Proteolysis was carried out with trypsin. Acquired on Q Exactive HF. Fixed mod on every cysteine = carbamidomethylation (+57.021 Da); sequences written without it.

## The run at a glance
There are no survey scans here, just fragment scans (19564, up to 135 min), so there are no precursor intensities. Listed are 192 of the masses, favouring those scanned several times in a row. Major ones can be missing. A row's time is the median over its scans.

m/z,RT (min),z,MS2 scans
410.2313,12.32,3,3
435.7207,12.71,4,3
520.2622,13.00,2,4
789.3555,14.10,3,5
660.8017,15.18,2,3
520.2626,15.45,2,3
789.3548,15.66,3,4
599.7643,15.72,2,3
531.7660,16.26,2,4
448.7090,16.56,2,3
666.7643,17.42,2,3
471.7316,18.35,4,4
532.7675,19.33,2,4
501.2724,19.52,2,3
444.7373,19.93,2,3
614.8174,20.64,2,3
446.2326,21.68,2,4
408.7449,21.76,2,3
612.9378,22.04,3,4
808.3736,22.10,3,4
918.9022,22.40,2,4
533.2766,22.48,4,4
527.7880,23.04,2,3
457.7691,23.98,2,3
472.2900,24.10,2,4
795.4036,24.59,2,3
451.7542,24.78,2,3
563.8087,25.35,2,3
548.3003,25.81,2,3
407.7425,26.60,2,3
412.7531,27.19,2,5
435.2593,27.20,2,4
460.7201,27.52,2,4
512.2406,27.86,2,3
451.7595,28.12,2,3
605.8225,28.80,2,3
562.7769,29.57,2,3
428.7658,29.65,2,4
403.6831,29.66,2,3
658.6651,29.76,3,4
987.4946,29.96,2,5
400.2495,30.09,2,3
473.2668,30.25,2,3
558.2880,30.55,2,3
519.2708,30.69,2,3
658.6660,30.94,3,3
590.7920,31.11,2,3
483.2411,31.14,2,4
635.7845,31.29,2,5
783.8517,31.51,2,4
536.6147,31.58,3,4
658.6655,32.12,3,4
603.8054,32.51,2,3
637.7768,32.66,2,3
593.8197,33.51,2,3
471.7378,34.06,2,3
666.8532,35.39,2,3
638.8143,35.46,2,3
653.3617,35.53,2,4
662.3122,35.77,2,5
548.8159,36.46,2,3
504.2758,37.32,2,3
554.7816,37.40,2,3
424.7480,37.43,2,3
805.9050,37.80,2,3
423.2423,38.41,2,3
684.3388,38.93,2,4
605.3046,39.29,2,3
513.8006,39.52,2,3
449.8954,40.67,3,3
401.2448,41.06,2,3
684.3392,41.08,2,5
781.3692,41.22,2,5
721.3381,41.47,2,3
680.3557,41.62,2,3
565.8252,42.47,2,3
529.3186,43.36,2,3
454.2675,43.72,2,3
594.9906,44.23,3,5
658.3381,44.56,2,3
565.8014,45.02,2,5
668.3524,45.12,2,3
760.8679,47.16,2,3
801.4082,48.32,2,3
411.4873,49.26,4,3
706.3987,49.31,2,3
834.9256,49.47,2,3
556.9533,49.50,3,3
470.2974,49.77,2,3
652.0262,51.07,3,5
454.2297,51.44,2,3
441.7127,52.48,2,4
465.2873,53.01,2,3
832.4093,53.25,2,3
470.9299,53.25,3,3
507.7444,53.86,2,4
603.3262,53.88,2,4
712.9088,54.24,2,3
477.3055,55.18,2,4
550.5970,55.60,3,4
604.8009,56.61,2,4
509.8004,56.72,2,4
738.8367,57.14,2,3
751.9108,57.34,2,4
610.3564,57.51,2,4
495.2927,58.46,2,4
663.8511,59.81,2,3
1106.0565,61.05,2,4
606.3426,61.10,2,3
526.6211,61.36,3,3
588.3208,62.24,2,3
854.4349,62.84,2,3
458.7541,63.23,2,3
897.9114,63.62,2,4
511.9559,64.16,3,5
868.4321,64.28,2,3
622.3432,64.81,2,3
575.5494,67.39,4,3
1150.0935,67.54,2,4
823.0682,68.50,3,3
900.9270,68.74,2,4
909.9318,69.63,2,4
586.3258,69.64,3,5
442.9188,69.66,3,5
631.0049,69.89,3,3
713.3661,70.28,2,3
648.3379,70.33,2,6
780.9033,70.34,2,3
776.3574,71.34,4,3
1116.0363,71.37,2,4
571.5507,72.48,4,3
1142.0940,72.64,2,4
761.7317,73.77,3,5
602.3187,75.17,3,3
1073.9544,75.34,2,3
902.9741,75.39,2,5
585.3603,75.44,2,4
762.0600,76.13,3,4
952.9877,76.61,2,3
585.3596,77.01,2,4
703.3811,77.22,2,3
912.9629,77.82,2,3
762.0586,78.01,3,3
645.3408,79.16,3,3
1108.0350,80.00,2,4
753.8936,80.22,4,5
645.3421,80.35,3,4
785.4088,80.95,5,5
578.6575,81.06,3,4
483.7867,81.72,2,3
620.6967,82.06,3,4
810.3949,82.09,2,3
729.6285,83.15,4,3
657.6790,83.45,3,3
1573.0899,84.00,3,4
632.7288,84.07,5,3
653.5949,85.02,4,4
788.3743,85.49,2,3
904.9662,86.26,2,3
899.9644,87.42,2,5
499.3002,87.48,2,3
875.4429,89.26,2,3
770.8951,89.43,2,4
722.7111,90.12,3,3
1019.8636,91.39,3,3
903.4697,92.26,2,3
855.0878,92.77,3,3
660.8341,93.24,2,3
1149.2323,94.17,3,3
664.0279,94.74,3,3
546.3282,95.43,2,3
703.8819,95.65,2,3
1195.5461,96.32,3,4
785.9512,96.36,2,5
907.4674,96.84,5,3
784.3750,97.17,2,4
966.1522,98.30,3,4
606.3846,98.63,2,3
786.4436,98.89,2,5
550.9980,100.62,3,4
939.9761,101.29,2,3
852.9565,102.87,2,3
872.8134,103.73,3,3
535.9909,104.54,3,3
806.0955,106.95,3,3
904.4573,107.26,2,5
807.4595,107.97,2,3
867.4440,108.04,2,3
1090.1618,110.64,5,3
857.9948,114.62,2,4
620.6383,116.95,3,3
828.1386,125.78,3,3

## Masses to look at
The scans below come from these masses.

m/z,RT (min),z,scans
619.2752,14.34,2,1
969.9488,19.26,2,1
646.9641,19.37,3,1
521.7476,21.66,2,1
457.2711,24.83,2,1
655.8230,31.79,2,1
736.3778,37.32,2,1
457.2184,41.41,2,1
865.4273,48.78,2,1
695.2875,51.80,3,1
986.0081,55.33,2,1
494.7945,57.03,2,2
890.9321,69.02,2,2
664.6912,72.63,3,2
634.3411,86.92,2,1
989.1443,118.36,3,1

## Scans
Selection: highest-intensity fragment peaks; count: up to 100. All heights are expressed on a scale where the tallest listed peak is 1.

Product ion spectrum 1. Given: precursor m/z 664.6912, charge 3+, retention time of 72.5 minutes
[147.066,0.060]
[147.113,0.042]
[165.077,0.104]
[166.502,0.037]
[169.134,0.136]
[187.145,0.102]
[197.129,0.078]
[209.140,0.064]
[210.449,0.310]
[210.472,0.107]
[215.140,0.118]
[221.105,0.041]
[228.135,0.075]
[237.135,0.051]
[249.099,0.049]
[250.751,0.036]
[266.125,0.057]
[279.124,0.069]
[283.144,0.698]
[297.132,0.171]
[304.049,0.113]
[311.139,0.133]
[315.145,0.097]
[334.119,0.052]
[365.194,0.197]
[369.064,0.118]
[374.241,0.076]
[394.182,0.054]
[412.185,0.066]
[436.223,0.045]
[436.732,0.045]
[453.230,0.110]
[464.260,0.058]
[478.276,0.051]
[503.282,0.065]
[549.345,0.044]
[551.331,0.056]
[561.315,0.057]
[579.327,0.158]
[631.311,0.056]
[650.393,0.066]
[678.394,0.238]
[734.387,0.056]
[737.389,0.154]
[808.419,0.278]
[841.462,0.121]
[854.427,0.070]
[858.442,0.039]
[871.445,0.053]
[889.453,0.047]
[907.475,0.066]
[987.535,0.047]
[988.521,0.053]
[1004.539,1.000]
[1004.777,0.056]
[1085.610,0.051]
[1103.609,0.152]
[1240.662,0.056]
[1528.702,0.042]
Peak identities: 147.113 y1 +K, 374.241 y3 +NL, 503.282 y4 +E, 737.389 y6 +SF, 808.419 y7 +A, 907.475 y8 +V, 1004.539 y9 +P, 1103.609 y10 +V, 1240.662 y11 +H, 841.462 y15²⁺, 561.315 y15³⁺, 311.139 b2 +FY, 412.185 b3 +T, 889.453 b7, 988.521 b8 +V, 1085.610 y10-H2O, 394.182 b3-H2O, 734.387 b6-H2O, 871.445 b7-H2O, 436.223 b7-H2O²⁺, 283.144 a2, 169.134 int. VP-CO, 187.145 int. TL-CO, 197.129 int. VP, 209.140 int. HV-CO, 215.140 int. TL, 228.135 int. VQ, 237.135 int. HV, 266.125 int. QH, 365.194 int. VQH, 464.260 int. VQHV, 478.276 int. LVQH, 631.311 int. PVASFE
Matches:
* FYTLVQHVPVASFENLK | 0.99

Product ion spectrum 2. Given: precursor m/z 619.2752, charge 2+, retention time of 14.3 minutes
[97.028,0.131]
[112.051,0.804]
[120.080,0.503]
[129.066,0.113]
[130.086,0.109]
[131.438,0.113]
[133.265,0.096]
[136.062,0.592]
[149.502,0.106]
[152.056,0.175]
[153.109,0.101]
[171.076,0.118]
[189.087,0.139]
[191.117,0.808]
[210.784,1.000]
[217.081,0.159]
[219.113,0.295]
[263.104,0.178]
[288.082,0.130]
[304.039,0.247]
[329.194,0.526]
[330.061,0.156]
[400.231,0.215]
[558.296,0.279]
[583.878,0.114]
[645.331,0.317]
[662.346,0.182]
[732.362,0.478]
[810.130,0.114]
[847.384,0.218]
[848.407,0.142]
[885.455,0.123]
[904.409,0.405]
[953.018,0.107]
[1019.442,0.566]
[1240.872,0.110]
Peak identities: 329.194 y3 +PGR, 400.231 y4 +A, 558.296 y6 +SA, 645.331 y7 +S, 732.362 y8 +S, 847.384 y9 +D, 904.409 y10 +G, 1019.442 y11 +D, 219.113 b2 +AF, 191.117 a2, 263.104 int. FD, 288.082 int. DGD, 120.080 Imm-F
Matches:
* AFDGDSSSAAPGR | 0.99

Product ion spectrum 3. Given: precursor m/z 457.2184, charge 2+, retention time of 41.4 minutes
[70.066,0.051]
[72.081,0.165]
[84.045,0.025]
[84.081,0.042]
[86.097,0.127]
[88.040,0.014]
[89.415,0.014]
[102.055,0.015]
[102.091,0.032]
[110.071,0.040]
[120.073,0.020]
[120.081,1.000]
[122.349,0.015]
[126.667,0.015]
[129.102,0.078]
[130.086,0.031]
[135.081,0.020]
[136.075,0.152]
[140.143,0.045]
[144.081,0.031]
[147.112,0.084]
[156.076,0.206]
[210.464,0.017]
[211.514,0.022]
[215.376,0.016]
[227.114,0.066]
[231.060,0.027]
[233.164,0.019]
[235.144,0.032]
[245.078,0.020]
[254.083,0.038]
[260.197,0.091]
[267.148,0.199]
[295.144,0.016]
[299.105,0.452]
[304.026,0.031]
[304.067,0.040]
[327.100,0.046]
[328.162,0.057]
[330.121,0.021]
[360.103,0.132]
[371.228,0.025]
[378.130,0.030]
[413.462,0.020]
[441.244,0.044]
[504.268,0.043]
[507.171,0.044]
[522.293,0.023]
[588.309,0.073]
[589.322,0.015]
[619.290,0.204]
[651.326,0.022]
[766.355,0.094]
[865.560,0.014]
Peak identities: 147.112 y1 +K, 260.197 y2 +I, 504.268 y4 +DE, 619.290 y5 +D, 766.355 y6 +F, 295.144 b2 +FF, 129.102 y1-H2O, 130.086 y1-NH3, 371.228 y3-H2O, 267.148 a2, 231.060 int. DD, 245.078 int. DE, 360.103 int. DDE, 378.130 int. FDD, 507.171 int. FDDE, 84.045 Imm-E-H2O, 84.081 Imm-K-NH3, 86.097 Imm-L/I, 88.040 Imm-D, 102.055 Imm-E, 120.081 Imm-F
Matches:
* FFDDEIK | 0.98

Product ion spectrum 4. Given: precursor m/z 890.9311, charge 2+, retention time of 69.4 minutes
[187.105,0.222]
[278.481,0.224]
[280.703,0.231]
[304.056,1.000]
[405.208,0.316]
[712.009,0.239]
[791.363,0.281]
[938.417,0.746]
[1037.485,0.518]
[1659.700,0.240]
Peak identities: 405.208 y5, 791.363 y9, 938.417 y10 +F, 1037.485 y11 +V, 187.105 y2-NH3
Matches:
* ELTAESLVFDDGVGGSGK | 0.60

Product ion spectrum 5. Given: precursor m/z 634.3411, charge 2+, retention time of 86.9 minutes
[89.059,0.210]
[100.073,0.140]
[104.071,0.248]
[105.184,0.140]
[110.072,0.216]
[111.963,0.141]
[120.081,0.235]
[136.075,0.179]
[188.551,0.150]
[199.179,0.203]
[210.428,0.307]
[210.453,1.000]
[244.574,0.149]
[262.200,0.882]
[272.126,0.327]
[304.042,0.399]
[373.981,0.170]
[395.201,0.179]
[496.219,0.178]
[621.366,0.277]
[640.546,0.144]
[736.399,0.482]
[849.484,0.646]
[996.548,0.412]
Peak identities: 395.201 y3 +GYR, 621.366 y5 +LI, 736.399 y6 +D, 849.484 y7 +I, 996.548 y8 +F, 272.126 b3 +GDV, 120.081 Imm-F, 136.075 Imm-Y
Matches:
* GDVFIDLIGYR | 0.90

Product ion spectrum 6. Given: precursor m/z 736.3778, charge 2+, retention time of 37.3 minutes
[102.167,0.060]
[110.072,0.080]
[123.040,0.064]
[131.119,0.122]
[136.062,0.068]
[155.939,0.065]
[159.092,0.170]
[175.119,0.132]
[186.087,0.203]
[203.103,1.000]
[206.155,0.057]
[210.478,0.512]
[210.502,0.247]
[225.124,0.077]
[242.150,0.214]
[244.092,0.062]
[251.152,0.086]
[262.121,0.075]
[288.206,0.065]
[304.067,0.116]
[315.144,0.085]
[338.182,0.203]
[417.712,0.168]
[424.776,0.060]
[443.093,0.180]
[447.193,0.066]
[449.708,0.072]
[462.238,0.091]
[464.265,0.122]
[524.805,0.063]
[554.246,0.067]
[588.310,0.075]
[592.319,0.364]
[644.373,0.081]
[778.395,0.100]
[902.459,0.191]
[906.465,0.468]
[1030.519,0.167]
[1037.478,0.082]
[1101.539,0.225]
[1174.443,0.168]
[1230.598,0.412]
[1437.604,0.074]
Peak identities: 175.119 y1 +R, 288.206 y2 +L, 644.373 y5 +NEL, 902.459 y7 +EE, 1030.519 y8 +Q, 1230.598 y10 +EA, 242.150 b2 +LQ, 225.124 b2-NH3
Matches:
* LQEAQEENELLR | 0.90

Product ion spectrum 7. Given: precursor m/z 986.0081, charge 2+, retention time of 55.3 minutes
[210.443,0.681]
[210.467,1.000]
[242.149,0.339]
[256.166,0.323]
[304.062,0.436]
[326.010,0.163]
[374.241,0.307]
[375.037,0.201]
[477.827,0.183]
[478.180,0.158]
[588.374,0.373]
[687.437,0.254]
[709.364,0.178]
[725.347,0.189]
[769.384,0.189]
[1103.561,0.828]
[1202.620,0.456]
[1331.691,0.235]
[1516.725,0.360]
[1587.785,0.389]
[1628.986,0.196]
Peak identities: 374.241 y3 +NIK, 588.374 y5 +TI, 687.437 y6 +V, 1103.561 y10, 1202.620 y11 +V, 1331.691 y12 +E, 1516.725 y14 +GQ, 1587.785 y15 +A, 256.166 b3 +AAL, 769.384 b8, 242.149 int. LQ
Matches:
* AALQAGQEVGDDEVTINIK | 0.99

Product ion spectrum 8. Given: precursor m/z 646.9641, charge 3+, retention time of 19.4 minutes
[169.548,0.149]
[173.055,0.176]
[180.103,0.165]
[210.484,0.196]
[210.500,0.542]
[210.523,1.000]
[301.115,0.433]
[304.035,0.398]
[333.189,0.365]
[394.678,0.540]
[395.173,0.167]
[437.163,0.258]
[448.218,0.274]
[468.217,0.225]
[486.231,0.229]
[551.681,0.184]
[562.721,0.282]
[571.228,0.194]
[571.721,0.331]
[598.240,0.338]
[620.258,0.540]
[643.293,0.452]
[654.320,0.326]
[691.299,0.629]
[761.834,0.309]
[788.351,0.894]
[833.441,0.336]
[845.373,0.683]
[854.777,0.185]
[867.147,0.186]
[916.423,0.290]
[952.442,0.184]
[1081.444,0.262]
Peak identities: 333.189 y3 +ASR, 448.218 y4 +D, 620.258 y6 +GD, 691.299 y7 +A, 788.351 y8 +P, 394.678 y8²⁺, 845.373 y9 +G, 916.423 y10 +A, 643.293 y15²⁺, 486.231 b7, 654.320 b9 +PA, 952.442 b13, 468.217 b7-H2O, 173.055 int. GD
Matches:
* SGGVGGAPAPGSGAAGPAGDDASR | 0.90

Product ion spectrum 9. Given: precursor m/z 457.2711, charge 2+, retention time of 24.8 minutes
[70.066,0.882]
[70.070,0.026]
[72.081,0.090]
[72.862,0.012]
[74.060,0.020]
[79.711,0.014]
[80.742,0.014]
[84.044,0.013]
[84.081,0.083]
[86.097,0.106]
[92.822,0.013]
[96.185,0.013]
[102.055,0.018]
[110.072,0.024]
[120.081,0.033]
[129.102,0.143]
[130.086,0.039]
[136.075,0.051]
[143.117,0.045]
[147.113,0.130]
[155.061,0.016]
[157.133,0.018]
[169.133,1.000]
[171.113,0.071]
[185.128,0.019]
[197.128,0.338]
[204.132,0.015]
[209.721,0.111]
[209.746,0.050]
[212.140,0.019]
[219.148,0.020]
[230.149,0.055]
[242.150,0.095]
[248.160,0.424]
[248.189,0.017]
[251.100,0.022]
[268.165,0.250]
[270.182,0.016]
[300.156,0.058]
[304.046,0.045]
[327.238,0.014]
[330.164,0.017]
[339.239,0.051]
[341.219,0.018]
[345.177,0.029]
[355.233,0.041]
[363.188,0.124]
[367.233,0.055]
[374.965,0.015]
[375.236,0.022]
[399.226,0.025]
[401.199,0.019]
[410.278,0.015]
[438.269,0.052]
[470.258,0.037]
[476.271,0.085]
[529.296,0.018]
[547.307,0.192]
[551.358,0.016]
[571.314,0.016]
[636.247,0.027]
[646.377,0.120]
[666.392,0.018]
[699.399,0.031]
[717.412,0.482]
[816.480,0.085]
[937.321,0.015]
Peak identities: 147.113 y1 +K, 248.160 y2 +T, 363.188 y3 +D, 476.271 y4 +L, 547.307 y5 +A, 646.377 y6 +V, 717.412 y7 +A, 816.480 y8 +V, 197.128 b2 +PV, 268.165 b3 +A, 367.233 b4 +V, 438.269 b5 +A, 551.358 b6 +L, 129.102 y1-H2O, 130.086 y1-NH3, 230.149 y2-H2O, 345.177 y3-H2O, 529.296 y5-H2O, 699.399 y7-H2O, 169.133 a2, 339.239 a4, 410.278 a5, 143.117 int. VA-CO, 157.133 int. AL-CO, 171.113 int. VA, 185.128 int. AL, 242.150 int. AVA, 270.182 int. VAV, 300.156 int. ALD, 330.164 int. LDT, 341.219 int. VAVA, 355.233 int. AVAL, 399.226 int. VALD, 401.199 int. ALDT, 70.066 Imm-P, 72.081 Imm-V, 74.060 Imm-T, 84.081 Imm-K-NH3, 86.097 Imm-L/I
Matches:
* PVAVALDTK | 0.90

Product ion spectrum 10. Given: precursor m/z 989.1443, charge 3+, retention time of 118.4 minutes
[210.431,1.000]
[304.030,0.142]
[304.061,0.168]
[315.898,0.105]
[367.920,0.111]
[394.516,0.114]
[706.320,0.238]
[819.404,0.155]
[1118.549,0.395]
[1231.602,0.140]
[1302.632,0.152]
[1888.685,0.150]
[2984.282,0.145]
Peak identities: 706.320 y6, 819.404 y7 +L, 1118.549 y10 +GEL
Matches:
* SNDGTVSADELSQVM(+15.99)LALGELLSDEEVK | 0.60

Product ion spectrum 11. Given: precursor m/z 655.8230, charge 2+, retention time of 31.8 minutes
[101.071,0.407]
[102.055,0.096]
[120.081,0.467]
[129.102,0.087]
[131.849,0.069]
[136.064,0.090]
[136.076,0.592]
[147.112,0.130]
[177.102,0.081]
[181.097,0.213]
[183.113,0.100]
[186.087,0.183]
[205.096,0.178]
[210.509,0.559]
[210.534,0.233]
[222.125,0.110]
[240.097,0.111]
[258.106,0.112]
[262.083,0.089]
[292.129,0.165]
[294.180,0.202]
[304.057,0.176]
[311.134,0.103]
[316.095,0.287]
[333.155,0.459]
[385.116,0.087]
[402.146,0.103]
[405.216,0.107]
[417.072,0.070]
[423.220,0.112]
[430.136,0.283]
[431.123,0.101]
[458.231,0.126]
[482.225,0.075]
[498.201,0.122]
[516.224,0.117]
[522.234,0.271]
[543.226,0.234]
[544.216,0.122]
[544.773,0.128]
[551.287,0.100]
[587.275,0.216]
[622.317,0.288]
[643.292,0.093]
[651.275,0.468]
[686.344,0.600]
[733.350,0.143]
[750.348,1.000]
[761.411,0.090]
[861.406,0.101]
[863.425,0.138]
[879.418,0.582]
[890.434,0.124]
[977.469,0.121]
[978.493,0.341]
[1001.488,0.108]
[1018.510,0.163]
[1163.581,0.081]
Peak identities: 147.112 y1 +K, 294.180 y2 +F, 423.220 y3 +E, 622.317 y5 +AQ, 879.418 y7 +EQ, 978.493 y8 +V, 205.096 b2 +FG, 333.155 b3 +Q, 129.102 y1-H2O, 405.216 y3-H2O, 733.350 y6-NH3, 861.406 y7-H2O, 544.773 y9-H2O²⁺, 177.102 a2, 101.071 Imm-Q, 102.055 Imm-E, 120.081 Imm-F
Matches:
* FGQVEQAQEFK | 0.99
Likely also present: EGM(+15.99)NIVEAM(+15.99)ER [z=2] - 522.234 y4, 651.275 y5, 750.348 y6, 863.425 y7, 977.469 y8

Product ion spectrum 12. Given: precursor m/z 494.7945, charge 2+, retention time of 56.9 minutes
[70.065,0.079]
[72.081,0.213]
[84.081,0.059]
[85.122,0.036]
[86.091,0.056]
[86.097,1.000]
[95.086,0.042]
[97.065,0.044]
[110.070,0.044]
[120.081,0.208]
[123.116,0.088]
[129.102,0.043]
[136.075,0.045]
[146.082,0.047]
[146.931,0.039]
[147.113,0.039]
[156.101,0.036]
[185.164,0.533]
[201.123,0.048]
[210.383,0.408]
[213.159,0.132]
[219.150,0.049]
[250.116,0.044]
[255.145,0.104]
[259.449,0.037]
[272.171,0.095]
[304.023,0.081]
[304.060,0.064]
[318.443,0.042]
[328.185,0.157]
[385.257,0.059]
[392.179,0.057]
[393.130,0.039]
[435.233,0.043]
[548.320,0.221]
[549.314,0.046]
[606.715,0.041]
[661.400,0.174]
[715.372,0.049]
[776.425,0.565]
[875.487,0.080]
Peak identities: 272.171 y2 +PR, 385.257 y3 +I, 548.320 y4 +Y, 661.400 y5 +L, 776.425 y6 +D, 875.487 y7 +V, 213.159 b2 +IV, 328.185 b3 +D, 255.145 y2-NH3, 185.164 a2, 392.179 int. DLY, 70.065 Imm-P, 72.081 Imm-V, 86.097 Imm-L/I, 136.075 Imm-Y
Matches:
* IVDLYIPR | 0.99

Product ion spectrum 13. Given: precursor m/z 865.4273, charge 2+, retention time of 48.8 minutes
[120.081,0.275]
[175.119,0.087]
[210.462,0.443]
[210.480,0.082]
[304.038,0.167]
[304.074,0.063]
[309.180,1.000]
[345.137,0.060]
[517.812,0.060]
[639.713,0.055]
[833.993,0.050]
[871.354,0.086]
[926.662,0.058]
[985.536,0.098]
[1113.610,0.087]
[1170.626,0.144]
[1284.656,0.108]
Peak identities: 175.119 y1 +R, 985.536 y9, 1113.610 y11 +GA, 1170.626 y12 +G, 1284.656 y13 +N, 345.137 b3 +TNE
Matches:
* TNETNGGAAQNALEALR | 0.90

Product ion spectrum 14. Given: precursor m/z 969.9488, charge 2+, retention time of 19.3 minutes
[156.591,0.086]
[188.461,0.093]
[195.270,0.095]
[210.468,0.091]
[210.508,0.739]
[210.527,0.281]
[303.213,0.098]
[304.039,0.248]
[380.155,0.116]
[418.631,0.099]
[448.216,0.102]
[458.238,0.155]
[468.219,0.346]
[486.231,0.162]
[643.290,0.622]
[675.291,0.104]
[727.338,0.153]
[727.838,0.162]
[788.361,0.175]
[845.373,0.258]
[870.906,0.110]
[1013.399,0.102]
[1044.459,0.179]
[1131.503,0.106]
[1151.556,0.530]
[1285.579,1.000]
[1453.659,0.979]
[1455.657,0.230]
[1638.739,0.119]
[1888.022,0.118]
Same neutral mass as scan 8, at another charge and at about the same time. Recurring here: that scan's b7, y4, y8, y9 and y15²⁺.
Peak identities: 448.216 y4, 788.361 y8, 845.373 y9 +G, 1044.459 y12 +GAA, 1131.503 y13 +S, 1285.579 y15 +PG, 643.290 y15²⁺, 1453.659 y17 +PA, 727.338 y17²⁺, 1638.739 y20 +GGA, 486.231 b7, 1151.556 b16, 468.219 b7-H2O, 458.238 a7, 727.838 y17²⁺ 13C
Matches:
* SGGVGGAPAPGSGAAGPAGDDASR | 0.90

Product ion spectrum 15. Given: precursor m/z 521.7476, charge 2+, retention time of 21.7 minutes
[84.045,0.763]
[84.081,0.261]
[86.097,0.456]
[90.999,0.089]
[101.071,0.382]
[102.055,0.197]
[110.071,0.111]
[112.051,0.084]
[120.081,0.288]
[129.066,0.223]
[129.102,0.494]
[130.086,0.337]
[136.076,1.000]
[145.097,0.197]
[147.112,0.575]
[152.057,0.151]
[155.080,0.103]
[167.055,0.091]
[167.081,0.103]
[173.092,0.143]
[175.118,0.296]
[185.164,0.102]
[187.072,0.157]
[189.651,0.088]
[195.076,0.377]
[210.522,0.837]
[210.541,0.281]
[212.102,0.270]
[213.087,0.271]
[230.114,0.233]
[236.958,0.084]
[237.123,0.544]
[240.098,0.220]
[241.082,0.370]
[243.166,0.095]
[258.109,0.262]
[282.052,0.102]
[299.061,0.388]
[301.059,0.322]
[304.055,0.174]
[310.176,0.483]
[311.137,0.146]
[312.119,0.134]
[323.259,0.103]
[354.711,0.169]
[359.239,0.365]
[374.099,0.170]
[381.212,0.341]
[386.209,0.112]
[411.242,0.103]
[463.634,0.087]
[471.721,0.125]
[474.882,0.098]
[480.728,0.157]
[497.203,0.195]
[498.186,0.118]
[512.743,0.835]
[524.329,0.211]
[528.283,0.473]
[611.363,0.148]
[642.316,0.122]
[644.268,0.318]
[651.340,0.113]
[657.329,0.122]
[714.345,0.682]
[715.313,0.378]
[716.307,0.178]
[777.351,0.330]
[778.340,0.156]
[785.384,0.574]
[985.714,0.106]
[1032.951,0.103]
Peak identities: 147.112 y1 +K, 310.176 y2 +Y, 381.212 y3 +A, 528.283 y4 +F, 657.329 y5 +E, 714.345 y6 +G, 785.384 y7 +A, 258.109 b2 +QE, 129.102 y1-H2O, 130.086 y1-NH3, 240.098 b2-H2O, 241.082 b2-NH3, 311.137 b3-H2O, 312.119 b3-NH3, 497.203 b5-H2O, 498.186 b5-NH3, 644.268 b6-H2O, 101.071 a1, 230.114 a2, 512.743 precursor-H2O²⁺, 129.066 int. AG, 187.072 int. GE, 84.045 Imm-E-H2O, 84.081 Imm-K-NH3, 102.055 Imm-E, 120.081 Imm-F, 136.076 Imm-Y
Matches:
* QEAGEFAYK | 0.99

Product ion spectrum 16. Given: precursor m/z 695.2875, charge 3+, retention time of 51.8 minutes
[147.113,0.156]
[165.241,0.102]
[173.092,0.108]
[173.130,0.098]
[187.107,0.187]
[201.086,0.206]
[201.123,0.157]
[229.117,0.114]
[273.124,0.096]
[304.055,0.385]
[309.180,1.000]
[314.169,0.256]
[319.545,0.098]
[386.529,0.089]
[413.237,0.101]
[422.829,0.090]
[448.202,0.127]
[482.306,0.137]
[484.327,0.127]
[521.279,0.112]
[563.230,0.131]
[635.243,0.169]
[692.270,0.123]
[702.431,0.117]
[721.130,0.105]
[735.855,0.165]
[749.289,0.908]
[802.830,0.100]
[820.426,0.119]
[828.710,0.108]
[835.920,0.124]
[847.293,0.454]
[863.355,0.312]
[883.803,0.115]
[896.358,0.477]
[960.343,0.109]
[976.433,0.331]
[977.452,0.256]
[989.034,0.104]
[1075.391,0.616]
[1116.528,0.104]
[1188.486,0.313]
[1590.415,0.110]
Peak identities: 147.113 y1 +K, 448.202 y4 +DAD, 563.230 y5 +D, 692.270 y6 +E, 749.289 y7 +G, 896.358 y8 +F, 847.293 b7, 1075.391 b9 +ID, 1188.486 b10 +L
Matches:
* KEEDDDDIDLFGEDDADK | 0.90

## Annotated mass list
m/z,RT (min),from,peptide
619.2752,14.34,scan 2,AFDGDSSSAAPGR
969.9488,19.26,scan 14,SGGVGGAPAPGSGAAGPAGDDASR
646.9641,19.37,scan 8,SGGVGGAPAPGSGAAGPAGDDASR
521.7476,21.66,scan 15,QEAGEFAYK
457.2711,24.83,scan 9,PVAVALDTK
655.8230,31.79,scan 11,FGQVEQAQEFK
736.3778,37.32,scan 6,LQEAQEENELLR
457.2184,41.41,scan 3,FFDDEIK
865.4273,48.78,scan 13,TNETNGGAAQNALEALR
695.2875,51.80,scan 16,KEEDDDDIDLFGEDDADK
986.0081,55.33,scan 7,AALQAGQEVGDDEVTINIK
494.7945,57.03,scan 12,IVDLYIPR
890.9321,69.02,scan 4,ELTAESLVFDDGVGGSGK (uncertain)
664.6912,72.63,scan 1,FYTLVQHVPVASFENLK
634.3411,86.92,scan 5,GDVFIDLIGYR
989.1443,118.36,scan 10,SNDGTVSADELSQVM(+15.99)LALGELLSDEEVK (uncertain)